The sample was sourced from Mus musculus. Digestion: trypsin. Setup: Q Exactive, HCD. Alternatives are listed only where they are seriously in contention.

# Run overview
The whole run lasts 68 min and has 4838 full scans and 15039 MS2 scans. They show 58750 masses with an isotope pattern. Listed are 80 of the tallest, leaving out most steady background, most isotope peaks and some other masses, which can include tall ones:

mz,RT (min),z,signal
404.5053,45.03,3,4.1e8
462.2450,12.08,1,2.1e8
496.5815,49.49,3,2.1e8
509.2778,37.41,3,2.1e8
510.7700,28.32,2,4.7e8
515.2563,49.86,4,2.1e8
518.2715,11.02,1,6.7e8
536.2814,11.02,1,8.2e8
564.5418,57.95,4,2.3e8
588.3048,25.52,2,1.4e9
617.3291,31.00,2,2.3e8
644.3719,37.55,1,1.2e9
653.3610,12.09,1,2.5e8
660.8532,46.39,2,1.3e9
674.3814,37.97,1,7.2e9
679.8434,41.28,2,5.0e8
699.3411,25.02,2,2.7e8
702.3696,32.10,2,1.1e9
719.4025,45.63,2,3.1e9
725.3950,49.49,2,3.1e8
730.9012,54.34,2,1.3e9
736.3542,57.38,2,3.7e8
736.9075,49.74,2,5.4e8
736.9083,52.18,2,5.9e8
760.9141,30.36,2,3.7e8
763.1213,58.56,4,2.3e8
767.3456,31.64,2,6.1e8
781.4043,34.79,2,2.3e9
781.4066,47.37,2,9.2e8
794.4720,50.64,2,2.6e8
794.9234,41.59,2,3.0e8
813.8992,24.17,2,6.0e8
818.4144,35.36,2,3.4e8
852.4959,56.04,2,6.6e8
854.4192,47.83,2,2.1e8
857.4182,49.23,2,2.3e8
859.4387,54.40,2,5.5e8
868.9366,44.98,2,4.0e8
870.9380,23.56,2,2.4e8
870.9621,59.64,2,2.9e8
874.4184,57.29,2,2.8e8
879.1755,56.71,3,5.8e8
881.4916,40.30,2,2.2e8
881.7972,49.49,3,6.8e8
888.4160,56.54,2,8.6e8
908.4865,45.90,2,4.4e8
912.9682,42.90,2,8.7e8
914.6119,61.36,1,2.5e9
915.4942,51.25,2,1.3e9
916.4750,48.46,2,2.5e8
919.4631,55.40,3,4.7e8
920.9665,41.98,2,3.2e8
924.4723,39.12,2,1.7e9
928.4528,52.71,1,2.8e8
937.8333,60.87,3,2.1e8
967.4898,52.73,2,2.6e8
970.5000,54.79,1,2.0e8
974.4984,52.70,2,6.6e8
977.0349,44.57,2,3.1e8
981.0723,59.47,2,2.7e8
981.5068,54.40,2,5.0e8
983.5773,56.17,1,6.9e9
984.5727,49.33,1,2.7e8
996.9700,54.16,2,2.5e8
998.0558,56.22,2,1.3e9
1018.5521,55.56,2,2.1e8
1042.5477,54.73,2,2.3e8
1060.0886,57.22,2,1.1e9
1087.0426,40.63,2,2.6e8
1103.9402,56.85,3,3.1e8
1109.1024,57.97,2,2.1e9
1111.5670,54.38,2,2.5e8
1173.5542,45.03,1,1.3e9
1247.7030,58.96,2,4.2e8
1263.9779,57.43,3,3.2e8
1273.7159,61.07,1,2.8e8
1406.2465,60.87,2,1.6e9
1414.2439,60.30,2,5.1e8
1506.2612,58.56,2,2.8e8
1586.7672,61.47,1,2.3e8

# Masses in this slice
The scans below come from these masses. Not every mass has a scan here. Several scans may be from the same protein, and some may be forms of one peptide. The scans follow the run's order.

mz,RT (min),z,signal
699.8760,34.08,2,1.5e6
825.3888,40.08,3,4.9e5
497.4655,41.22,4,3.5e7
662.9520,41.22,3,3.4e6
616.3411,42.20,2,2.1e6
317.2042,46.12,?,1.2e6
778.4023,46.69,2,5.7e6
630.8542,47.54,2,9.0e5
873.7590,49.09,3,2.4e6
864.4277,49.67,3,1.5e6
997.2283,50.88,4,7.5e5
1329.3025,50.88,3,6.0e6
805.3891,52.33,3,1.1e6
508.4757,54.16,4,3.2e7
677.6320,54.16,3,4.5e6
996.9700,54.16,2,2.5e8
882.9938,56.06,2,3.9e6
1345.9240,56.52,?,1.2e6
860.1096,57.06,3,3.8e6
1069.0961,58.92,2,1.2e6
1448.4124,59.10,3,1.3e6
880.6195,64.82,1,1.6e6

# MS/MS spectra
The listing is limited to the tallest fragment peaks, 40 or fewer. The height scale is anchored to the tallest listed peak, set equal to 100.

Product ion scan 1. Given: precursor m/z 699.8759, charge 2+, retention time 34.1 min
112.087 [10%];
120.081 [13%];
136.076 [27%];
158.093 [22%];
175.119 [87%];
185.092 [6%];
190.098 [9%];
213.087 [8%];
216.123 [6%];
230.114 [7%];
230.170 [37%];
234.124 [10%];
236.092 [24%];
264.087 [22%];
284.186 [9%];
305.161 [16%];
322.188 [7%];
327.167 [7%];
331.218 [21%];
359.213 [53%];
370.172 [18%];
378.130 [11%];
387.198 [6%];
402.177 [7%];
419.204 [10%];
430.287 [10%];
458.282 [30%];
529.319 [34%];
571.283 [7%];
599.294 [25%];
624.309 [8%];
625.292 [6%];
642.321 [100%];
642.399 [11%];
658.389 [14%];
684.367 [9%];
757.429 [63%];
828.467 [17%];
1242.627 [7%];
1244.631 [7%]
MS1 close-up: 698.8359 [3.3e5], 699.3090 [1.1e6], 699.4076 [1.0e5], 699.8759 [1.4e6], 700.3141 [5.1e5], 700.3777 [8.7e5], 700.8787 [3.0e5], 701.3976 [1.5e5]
Ion assignments:
112.087	imm. R-NH3
158.093	y1-NH3
175.119	y1
185.092	internal PS
213.087	internal PD
230.170	cleaved tag
331.218	a1
359.213	b1
370.172	y3-NH3
387.198	y3
430.287	a2
458.282	b2
529.319	b3
571.283	y5
624.309	y6-H2O
625.292	y6-NH3
642.321	y6
642.399	b4
757.429	b5
828.467	b6
Best hit: [+229.1629]-EVALDAPSPDR
Match confidence: 99%

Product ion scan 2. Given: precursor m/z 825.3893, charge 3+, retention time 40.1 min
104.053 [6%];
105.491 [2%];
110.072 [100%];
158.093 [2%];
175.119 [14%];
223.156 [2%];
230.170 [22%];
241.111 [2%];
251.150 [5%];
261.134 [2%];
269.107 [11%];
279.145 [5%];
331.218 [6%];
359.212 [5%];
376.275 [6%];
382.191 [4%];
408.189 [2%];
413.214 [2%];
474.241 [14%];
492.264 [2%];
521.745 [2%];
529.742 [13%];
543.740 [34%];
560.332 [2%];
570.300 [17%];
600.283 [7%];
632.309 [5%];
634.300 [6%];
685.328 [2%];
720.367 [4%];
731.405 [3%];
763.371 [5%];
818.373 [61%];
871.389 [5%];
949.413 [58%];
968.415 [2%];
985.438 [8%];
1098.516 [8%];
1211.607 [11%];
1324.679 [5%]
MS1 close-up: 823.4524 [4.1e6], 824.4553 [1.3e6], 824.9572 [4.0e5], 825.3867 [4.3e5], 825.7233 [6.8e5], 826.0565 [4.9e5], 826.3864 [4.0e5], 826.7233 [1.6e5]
Ion assignments:
104.053	imm. M
110.072	imm. H
158.093	y1-NH3
175.119	y1
223.156	internal HI-CO
230.170	cleaved tag
241.111	internal MH-CO
251.150	internal HI
269.107	internal MH
331.218	a1
359.212	b1
382.191	internal MHI
413.214	y4-NH3
474.241	b2
543.740	b8 2+
570.300	y6-CH4SO
600.283	b9 2+
632.309	b4
634.300	y6
685.328	y7-CH4SO
763.371	y14 2+
818.373	b6
871.389	y9-CH4SO
949.413	b7
985.438	b16-H2O 2+
1098.516	y11-CH4SO
1211.607	y12-CH4SO
1324.679	y13-CH4SO
Best hit: [+229.1629]-EDGTADMHIIINGEDM[+15.9949]GPSAR
Match confidence: 90%

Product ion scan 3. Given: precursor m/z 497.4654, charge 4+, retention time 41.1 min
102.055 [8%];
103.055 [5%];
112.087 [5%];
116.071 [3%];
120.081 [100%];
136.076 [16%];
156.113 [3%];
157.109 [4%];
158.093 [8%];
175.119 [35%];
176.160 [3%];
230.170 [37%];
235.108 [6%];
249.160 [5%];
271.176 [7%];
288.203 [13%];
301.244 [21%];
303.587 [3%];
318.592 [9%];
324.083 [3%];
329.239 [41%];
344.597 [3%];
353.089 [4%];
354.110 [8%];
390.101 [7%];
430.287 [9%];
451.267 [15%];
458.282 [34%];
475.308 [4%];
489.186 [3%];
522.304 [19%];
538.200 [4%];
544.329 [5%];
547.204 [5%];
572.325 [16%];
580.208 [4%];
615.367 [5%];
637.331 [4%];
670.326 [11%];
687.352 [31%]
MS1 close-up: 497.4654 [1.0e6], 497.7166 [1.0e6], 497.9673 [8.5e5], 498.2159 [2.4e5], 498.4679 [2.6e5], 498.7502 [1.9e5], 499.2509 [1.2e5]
Ion assignments:
102.055	imm. E
112.087	imm. R-NH3
120.081	imm. F
136.076	imm. Y
157.109	y1-H2O
158.093	y1-NH3
175.119	y1
230.170	cleaved tag
235.108	internal AY
271.176	y2-NH3
288.203	y2
301.244	a1
329.239	b1
430.287	a2
451.267	y3
458.282	b2
522.304	y4
544.329	a3
572.325	b3
670.326	b4-NH3
687.352	b4
Best hit: [+229.1629]-VENDFGSSSC[+57.0215]DAYLR with a calcium ion in place of two protons (+37.947 Da); the site is not settled
Match confidence: 90%

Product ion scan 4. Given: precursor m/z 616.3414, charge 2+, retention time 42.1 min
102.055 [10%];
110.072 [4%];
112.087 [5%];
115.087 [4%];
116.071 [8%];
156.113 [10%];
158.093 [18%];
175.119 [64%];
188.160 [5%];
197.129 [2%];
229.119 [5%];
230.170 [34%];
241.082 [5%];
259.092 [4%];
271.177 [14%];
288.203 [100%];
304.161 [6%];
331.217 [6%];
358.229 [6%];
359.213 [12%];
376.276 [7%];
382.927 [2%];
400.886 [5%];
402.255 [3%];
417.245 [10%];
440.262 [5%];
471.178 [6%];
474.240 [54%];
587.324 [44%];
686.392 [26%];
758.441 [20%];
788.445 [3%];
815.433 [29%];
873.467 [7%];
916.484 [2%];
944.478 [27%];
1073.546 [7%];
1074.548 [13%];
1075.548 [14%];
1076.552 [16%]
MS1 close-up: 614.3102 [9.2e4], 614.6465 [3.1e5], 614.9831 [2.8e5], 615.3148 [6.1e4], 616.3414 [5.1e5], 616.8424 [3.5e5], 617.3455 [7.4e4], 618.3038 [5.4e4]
Ion assignments:
102.055	imm. E
112.087	imm. R-NH3
158.093	y1-NH3
175.119	y1
229.119	internal DL
230.170	cleaved tag
241.082	internal EE-H2O
259.092	internal EE
271.177	y2-NH3
288.203	y2
331.217	a1
359.213	b1
417.245	y3
474.240	b2
587.324	b3
686.392	b4
758.441	y6
815.433	b5
873.467	y7
916.484	a6
944.478	b6
Best hit: [+229.1629]-EDLVEEIR
Match confidence: 99%

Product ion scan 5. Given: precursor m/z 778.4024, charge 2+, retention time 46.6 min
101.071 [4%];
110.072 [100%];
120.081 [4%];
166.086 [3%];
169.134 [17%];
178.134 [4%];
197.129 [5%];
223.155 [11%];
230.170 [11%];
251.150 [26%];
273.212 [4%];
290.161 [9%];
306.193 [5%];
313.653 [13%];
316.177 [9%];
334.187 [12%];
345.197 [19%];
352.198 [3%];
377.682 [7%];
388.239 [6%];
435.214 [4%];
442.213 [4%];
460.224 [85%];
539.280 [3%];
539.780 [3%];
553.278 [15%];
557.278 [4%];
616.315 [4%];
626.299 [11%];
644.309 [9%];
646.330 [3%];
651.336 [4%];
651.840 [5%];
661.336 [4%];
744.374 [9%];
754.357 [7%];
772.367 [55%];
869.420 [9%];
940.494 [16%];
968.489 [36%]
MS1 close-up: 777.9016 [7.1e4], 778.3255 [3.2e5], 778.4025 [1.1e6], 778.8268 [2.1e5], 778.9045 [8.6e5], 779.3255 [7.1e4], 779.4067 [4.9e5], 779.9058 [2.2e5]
Ion assignments:
101.071	imm. Q
110.072	imm. H
120.081	imm. F
166.086	y1
169.134	internal PV-CO
197.129	internal PV
223.155	internal HL-CO
230.170	cleaved tag
251.150	internal HL
334.187	internal PVH
345.197	b1
352.198	internal HLT
442.213	b2-H2O
460.224	b2
553.278	b8 2+
557.278	b3
616.315	a4
626.299	b4-H2O
644.309	b4
646.330	internal PSQPVH
651.336	b10-H2O 2+
651.840	b10-H2O 2+ 13C
744.374	a5
754.357	b5-H2O
772.367	b5
869.420	b6
940.494	a7
968.489	b7
Best hit: [+229.1629]-DDPSQPVHLTAF
Match confidence: 99%

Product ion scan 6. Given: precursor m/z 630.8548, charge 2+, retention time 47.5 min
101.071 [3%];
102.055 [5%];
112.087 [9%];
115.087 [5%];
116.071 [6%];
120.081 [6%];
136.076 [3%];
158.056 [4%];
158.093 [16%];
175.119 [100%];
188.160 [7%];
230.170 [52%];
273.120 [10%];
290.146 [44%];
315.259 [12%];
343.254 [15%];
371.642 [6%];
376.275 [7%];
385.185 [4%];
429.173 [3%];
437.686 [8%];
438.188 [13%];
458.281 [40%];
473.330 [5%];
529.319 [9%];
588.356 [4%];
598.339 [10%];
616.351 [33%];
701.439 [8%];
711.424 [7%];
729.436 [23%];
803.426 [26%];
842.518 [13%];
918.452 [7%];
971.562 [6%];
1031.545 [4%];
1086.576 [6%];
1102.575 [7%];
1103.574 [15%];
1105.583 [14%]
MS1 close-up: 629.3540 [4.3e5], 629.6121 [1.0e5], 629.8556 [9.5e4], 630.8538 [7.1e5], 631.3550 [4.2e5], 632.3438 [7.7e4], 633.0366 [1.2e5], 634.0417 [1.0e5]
Ion assignments:
102.055	imm. E
112.087	imm. R-NH3
158.093	y1-NH3
175.119	y1
230.170	cleaved tag
273.120	y2-NH3
290.146	y2
315.259	a1
343.254	b1
458.281	b2
529.319	b3
588.356	a4
598.339	b4-H2O
616.351	b4
701.439	a5
711.424	b5-H2O
729.436	b5
803.426	y7
842.518	b6
918.452	y8
971.562	b7
Best hit: [+229.1629]-LDASILEDR
Match confidence: 99%

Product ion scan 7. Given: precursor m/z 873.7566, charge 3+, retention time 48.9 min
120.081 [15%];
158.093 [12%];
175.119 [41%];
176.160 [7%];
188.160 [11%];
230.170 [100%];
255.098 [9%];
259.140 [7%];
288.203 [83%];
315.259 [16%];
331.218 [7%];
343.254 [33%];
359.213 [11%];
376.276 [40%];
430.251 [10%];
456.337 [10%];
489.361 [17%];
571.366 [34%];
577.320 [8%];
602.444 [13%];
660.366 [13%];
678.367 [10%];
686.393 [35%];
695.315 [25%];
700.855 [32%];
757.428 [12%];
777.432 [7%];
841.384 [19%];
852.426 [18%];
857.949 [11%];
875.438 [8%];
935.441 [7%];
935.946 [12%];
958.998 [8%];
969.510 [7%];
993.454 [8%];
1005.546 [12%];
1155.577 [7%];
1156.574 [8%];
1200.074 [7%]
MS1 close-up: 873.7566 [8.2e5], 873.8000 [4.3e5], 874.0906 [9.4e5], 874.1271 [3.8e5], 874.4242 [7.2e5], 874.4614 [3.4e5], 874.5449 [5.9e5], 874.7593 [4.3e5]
Ion assignments:
120.081	imm. F
158.093	y1-NH3
175.119	y1
230.170	cleaved tag
259.140	y2-NH3
315.259	a1
343.254	b1
456.337	b2
571.366	b3
686.393	b4
695.315	y5-NH3
700.855	y9 2+
757.428	b5
841.384	y6
852.426	precursor-CH4SO 3+
969.510	b7-CH4SO
1155.577	b9-CH4SO
1156.574	b9-CH4SO 13C
Best hit: [+229.1629]-LLDDAM[+15.9949]EADK[+229.1629]SDEW[+31.9898]FATR
Match confidence: 40%
Competing matches: anything else [60%]

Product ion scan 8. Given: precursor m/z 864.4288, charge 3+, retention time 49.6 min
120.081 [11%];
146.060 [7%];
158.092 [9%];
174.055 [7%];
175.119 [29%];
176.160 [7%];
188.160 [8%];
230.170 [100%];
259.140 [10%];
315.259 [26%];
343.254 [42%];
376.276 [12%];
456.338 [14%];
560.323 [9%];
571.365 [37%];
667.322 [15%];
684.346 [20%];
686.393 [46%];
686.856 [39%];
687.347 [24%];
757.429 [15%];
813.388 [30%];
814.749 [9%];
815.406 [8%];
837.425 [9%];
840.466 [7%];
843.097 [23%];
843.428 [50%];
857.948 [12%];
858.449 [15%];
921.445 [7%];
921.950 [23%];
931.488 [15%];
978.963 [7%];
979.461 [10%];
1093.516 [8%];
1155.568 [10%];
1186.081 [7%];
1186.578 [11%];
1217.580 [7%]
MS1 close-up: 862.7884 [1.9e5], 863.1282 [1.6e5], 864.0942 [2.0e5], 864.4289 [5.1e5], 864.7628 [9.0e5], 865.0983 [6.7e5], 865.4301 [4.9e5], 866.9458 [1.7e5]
Ion assignments:
120.081	imm. F
158.092	y1-NH3
175.119	y1
230.170	cleaved tag
259.140	y2-NH3
315.259	a1
343.254	b1
456.338	b2
560.323	internal DK[+229.1629]S
571.365	b3
667.322	y5-NH3
684.346	y5
686.393	b4
686.856	y9 2+
757.429	b5
813.388	y6
840.466	b6-CH4SO
843.097	precursor-CH4SO 3+
843.428	precursor-CH4SO 3+ 13C
1155.568	b9-CH4SO
Best hit: [+229.1629]-LLDDAM[+15.9949]EADK[+229.1629]SDEW[+3.9949]FATR
Match confidence: 85%
Competing matches: anything else [15%]

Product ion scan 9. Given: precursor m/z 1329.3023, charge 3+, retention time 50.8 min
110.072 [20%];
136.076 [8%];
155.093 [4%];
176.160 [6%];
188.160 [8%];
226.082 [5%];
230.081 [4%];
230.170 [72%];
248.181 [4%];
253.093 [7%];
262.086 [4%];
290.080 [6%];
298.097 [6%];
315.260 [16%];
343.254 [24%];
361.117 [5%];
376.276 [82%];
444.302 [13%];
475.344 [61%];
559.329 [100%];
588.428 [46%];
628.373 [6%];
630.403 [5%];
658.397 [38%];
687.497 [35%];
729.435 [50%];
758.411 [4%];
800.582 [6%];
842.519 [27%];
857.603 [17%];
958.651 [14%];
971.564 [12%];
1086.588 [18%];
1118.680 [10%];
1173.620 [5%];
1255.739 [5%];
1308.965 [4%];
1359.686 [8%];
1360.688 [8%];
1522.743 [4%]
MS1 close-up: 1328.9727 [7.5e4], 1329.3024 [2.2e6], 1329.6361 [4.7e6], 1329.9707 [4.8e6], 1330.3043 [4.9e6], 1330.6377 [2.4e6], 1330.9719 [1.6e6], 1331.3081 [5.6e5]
Ion assignments:
110.072	imm. H
136.076	imm. Y
230.170	cleaved tag
253.093	internal DH
262.086	internal C[+57.0215]T
290.080	internal C[+57.0215]E
298.097	internal HC[+57.0215]
315.260	a1
343.254	b1
361.117	internal C[+57.0215]EA
376.276	y1
444.302	b2
475.344	y2
559.329	b3
588.428	y3
628.373	y9 2+
630.403	a4
658.397	b4
687.497	y4
729.435	b5
800.582	y5
842.519	b6
857.603	y6
958.651	y7
971.564	b7
1086.588	b8
1118.680	y8
1173.620	b9
1255.739	y9
1359.686	b11
1360.688	b11 13C
1522.743	b12
Best hit: [+229.1629]-LTDVAIEDSGEYM[+15.9949]C[+57.0215]EAQNEAGSDHC[+57.0215]TGIVIVK[+229.1629]
Match confidence: 99%

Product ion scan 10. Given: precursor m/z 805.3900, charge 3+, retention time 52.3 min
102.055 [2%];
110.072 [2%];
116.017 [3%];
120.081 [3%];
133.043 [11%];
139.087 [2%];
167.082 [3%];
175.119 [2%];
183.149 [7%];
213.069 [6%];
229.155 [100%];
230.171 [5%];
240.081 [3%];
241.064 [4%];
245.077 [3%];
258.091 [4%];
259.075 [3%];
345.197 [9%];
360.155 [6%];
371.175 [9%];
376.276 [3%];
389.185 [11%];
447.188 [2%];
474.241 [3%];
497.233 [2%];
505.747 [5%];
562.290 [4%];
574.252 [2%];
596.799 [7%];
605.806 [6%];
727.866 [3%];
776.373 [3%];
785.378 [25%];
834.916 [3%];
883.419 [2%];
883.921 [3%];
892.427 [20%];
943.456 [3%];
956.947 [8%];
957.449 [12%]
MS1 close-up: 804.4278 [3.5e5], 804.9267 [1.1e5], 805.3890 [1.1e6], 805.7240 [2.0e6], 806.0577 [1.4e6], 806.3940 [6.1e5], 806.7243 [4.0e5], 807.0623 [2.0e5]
Ion assignments:
102.055	imm. E
110.072	imm. H
120.081	imm. F
133.043	imm. C(cam)
229.155	y2
230.171	cleaved tag
245.077	internal DE
258.091	internal C[+57.0215]P
345.197	b1
360.155	internal PFD
371.175	y3-H2O
389.185	y3
447.188	internal SPFD
474.241	b2
497.233	b7-NH3 2+
505.747	b7 2+
562.290	b8 2+
574.252	internal PFDVD
596.799	b9-H2O 2+
605.806	b9 2+
727.866	b11 2+
776.373	b12-H2O 2+
785.378	b12 2+
834.916	b13 2+
883.419	b14-H2O 2+
883.921	b14-NH3 2+
892.427	b14 2+
956.947	b15 2+
957.449	b15 2+ 13C
Best hit: [+229.1629]-DEGGRHEISPFDVDEIC[+57.0215]PI
Match confidence: 99%

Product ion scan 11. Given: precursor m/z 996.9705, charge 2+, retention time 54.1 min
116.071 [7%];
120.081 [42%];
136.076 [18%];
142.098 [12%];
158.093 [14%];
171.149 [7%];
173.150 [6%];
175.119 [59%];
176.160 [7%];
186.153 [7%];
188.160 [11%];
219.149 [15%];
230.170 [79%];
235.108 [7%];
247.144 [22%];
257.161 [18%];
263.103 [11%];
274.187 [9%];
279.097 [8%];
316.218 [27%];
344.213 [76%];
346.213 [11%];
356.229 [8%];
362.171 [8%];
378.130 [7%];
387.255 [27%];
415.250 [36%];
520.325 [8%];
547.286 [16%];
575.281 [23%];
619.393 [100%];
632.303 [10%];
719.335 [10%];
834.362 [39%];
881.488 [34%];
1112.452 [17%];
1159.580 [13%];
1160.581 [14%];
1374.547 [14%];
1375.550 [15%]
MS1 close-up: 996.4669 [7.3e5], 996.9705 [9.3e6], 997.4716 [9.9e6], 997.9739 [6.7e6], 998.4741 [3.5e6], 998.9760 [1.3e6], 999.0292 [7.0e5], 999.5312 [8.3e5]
Ion assignments:
120.081	imm. F
136.076	imm. Y
158.093	y1-NH3
175.119	y1
219.149	internal VF-CO
230.170	cleaved tag
235.108	internal DF-CO
247.144	internal VF
257.161	y2-NH3
263.103	internal DF
274.187	y2
279.097	internal DY
316.218	a1
344.213	b1
346.213	internal VFV
356.229	y3-NH3
362.171	internal FDV
378.130	internal DFD
387.255	a2
415.250	b2
520.325	y4
547.286	a3
575.281	b3
619.393	y5
632.303	b4
719.335	b5
834.362	b6
881.488	y7
1112.452	b8
1159.580	y9
1160.581	y9 13C
1374.547	b10
1375.550	b10 13C
Best hit: [+229.1629]-NAC[+57.0215]GSDYDFDVFVVR
Match confidence: 99%

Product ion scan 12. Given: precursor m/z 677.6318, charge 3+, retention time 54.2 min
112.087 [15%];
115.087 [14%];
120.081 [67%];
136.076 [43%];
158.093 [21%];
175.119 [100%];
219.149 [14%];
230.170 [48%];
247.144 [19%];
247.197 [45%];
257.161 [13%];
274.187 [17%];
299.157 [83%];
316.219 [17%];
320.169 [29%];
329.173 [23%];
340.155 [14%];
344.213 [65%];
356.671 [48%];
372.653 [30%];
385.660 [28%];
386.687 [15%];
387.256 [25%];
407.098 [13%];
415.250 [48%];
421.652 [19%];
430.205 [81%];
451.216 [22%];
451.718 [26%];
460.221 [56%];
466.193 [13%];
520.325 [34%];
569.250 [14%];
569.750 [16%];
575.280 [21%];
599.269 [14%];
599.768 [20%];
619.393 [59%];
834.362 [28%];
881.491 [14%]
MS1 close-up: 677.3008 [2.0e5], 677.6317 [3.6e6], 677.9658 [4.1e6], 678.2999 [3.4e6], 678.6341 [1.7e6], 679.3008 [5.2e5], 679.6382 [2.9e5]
Against scan 11, this peptide measures about 37.95 Da heavier. Shared peaks include scan 11's b1, b2, b3, b6, y1, y2, y4 and y5.
Ion assignments:
112.087	imm. R-NH3
120.081	imm. F
136.076	imm. Y
158.093	y1-NH3
175.119	y1
219.149	internal VF-CO
230.170	cleaved tag
247.144	internal VF
257.161	y2-NH3
274.187	y2
316.219	a1
344.213	b1
386.687	y6 2+
387.256	a2
415.250	b2
451.216	y7-H2O 2+
451.718	y7-H2O 2+ 13C
460.221	y7 2+
520.325	y4
575.280	b3
599.269	y9 2+
599.768	y9 2+ 13C
619.393	y5
834.362	b6
Best hit: [+229.1629]-NAC[+57.0215]GSDYDFDVFVVR with a calcium ion in place of two protons (+37.947 Da); the site is not settled
Match confidence: 90%

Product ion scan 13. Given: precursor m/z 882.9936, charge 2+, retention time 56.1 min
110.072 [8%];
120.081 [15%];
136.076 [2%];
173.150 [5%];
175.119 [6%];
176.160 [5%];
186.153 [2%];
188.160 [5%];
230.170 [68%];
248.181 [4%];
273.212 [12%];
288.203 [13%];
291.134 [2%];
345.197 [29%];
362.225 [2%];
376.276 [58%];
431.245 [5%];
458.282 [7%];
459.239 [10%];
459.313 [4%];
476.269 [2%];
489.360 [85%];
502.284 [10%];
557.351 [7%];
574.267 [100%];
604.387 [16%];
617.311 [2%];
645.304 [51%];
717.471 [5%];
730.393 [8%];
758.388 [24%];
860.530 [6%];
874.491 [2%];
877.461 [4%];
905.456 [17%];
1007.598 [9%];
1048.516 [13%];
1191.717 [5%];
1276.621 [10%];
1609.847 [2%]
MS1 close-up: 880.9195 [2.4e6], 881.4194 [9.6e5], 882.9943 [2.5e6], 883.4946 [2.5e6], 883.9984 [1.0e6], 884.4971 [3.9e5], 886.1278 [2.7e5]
Ion assignments:
120.081	imm. F
230.170	cleaved tag
291.134	internal FE[+14.0157]
345.197	b1
376.276	y1
431.245	a2
459.239	b2
489.360	y2
574.267	b3
604.387	y3
617.311	a4
645.304	b4
717.471	y4
730.393	a5
758.388	b5
860.530	y5
877.461	a6
905.456	b6
1007.598	y6
1048.516	b7
1191.717	y8
1276.621	b9
Best hit: [+229.1629]-DNDAIFE[+14.0157]IDIK[+229.1629]
Match confidence: 90%

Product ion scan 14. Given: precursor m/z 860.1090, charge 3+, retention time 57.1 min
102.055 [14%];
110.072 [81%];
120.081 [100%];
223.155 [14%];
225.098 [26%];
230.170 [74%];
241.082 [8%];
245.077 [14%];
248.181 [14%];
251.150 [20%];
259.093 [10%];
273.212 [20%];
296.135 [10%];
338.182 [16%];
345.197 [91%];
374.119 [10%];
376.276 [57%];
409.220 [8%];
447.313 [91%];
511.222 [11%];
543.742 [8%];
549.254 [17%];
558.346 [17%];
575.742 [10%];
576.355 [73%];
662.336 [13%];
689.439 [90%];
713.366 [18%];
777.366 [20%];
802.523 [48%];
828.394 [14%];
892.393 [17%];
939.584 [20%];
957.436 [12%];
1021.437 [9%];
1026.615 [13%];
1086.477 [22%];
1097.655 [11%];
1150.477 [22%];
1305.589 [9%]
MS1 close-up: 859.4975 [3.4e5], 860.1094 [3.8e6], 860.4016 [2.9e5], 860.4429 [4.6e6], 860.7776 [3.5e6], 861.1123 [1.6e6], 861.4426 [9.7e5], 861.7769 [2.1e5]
Ion assignments:
102.055	imm. E
110.072	imm. H
120.081	imm. F
223.155	internal HL-CO
225.098	internal SH
230.170	cleaved tag
241.082	internal EE-H2O
245.077	internal DE
251.150	internal HL
259.093	internal EE
296.135	internal ASH
338.182	internal SHL
345.197	b1
374.119	internal DEE
376.276	y1
409.220	internal LASH
447.313	y2
549.254	b3
558.346	y3-H2O
576.355	y3
662.336	b4
689.439	y4
713.366	b5-CH4SO
777.366	b5
802.523	y5
828.394	b6-CH4SO
892.393	b6
939.584	y6
957.436	b7-CH4SO
1021.437	b7
1026.615	y7
1086.477	b8-CH4SO
1097.655	y8
1150.477	b8
Best hit: [+229.1629]-DGM[+15.9949]LDDEEFALASHLIEAK[+229.1629]
Match confidence: 99%

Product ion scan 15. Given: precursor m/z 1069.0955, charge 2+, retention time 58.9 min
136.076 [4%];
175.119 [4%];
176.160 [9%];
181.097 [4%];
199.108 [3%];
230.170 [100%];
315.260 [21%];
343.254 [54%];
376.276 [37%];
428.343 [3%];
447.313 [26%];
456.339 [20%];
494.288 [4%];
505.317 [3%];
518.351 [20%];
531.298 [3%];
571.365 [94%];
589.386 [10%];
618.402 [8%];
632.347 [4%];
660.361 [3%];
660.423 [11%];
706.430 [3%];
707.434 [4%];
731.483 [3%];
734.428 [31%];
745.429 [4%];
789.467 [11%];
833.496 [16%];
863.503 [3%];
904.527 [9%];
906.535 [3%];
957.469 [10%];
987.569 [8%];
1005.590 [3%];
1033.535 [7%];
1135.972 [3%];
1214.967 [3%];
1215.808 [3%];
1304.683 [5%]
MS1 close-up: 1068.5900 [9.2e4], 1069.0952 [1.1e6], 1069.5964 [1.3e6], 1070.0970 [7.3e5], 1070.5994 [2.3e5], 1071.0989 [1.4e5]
Ion assignments:
136.076	imm. Y
230.170	cleaved tag
315.260	a1
343.254	b1
376.276	y1
428.343	a2
447.313	y2
456.339	b2
518.351	y3
571.365	b3
589.386	y4
660.423	y5
706.430	a4
734.428	b4
789.467	y6
833.496	b5
904.527	b6
987.569	b7-H2O
1005.590	b7
1033.535	y8
1304.683	y11
Best hit: [+229.1629]-LLDYVATVEDEAAAAK[+229.1629]
Match confidence: 99%

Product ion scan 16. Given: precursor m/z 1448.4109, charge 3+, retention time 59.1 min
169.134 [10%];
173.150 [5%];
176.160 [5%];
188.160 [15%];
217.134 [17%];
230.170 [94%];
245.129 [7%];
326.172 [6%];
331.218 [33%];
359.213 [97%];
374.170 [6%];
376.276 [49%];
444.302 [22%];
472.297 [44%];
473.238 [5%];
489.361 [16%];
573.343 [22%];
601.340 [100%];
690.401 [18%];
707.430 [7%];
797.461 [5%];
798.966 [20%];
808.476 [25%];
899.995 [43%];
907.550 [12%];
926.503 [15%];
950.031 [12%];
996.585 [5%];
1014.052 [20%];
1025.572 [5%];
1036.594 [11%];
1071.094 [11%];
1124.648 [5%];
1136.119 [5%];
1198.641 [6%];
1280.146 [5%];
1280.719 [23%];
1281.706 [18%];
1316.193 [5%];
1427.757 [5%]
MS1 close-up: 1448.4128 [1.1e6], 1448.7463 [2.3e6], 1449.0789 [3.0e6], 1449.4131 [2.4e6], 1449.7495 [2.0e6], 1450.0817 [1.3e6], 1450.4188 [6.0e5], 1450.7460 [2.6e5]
Ion assignments:
217.134	internal PF-CO
230.170	cleaved tag
245.129	internal PF
326.172	internal EPV
331.218	a1
359.213	b1
374.170	internal PFE
376.276	y1
444.302	a2
472.297	b2
473.238	internal PFEV
489.361	y2
573.343	a3
601.340	b3
690.401	y3-NH3
707.430	y3
797.461	b5
798.966	b10 2+
808.476	y4
899.995	b12 2+
907.550	y5
926.503	b6
1014.052	b14 2+
1025.572	b7
1036.594	y6
1124.648	b8
1280.719	y8
Best hit: [+229.1629]-ELEPVEVVK[+229.1629]DSDVELEC[+57.0215]EVM[+15.9949]GTTPFEVTW[+31.9898]LK[+229.1629]
Match confidence: 90%

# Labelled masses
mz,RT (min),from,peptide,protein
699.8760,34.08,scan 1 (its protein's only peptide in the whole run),[+229.1629]-EVALDAPSPDR,Ndufaf1 (rests on one peptide)
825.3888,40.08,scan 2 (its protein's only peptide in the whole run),[+229.1629]-EDGTADMHIIINGEDM[+15.9949]GPSAR,Neurl2 (rests on one peptide)
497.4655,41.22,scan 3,[+229.1629]-VENDFGSSSC[+57.0215]DAYLR with a calcium ion in place of two protons (+37.947 Da) (unlocalised),Ttn
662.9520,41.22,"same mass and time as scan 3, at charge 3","[+229.1629]-VENDFGSSSC[+57.0215]DAYLR plus a calcium ion in place of two protons (+37.947 Da), site not determined",Ttn
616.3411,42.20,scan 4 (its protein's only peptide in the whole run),[+229.1629]-EDLVEEIR,Hars1 (rests on one peptide)
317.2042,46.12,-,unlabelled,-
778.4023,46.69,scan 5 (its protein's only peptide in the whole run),[+229.1629]-DDPSQPVHLTAF,Rpl3l (rests on one peptide)
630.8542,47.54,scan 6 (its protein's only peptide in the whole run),[+229.1629]-LDASILEDR,Dpf2 (rests on one peptide)
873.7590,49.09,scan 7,[+229.1629]-LLDDAM[+15.9949]EADK[+229.1629]SDEW[+31.9898]FATR (only a guess),"Glod4, if the peptide is right"
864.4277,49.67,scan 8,[+229.1629]-LLDDAM[+15.9949]EADK[+229.1629]SDEW[+3.9949]FATR,Glod4
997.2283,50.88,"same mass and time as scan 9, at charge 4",[+229.1629]-LTDVAIEDSGEYM[+15.9949]C[+57.0215]EAQNEAGSDHC[+57.0215]TGIVIVK[+229.1629],Ttn
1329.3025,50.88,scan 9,[+229.1629]-LTDVAIEDSGEYM[+15.9949]C[+57.0215]EAQNEAGSDHC[+57.0215]TGIVIVK[+229.1629],Ttn
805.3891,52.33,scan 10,[+229.1629]-DEGGRHEISPFDVDEIC[+57.0215]PI,Ampd1
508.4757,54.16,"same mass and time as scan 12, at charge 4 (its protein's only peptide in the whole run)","[+229.1629]-NAC[+57.0215]GSDYDFDVFVVR, carrying a calcium ion in place of two protons (+37.947 Da) at an undetermined site",Ndufv1 (rests on one peptide)
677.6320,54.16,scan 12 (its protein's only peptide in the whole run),"[+229.1629]-NAC[+57.0215]GSDYDFDVFVVR and a calcium ion in place of two protons (+37.947 Da), position not fixed by the fragments",Ndufv1 (rests on one peptide)
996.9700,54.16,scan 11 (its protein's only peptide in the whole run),[+229.1629]-NAC[+57.0215]GSDYDFDVFVVR,Ndufv1 (rests on one peptide)
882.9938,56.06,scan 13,[+229.1629]-DNDAIFE[+14.0157]IDIK[+229.1629],Ttn
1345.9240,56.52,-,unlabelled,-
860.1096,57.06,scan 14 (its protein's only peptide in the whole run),[+229.1629]-DGM[+15.9949]LDDEEFALASHLIEAK[+229.1629],Ehd2 (rests on one peptide)
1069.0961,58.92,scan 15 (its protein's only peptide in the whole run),[+229.1629]-LLDYVATVEDEAAAAK[+229.1629],Birc6 (rests on one peptide)
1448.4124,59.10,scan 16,[+229.1629]-ELEPVEVVK[+229.1629]DSDVELEC[+57.0215]EVM[+15.9949]GTTPFEVTW[+31.9898]LK[+229.1629],Ttn
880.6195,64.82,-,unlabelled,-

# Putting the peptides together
- Scans 3, 9, 13 and 16: 4 peptides of Titin (Ttn, A2ASS6). These scans cover residues 5247-5278, 5848-5878, 6103-6117 and 9558-9568 of its 35213 residues.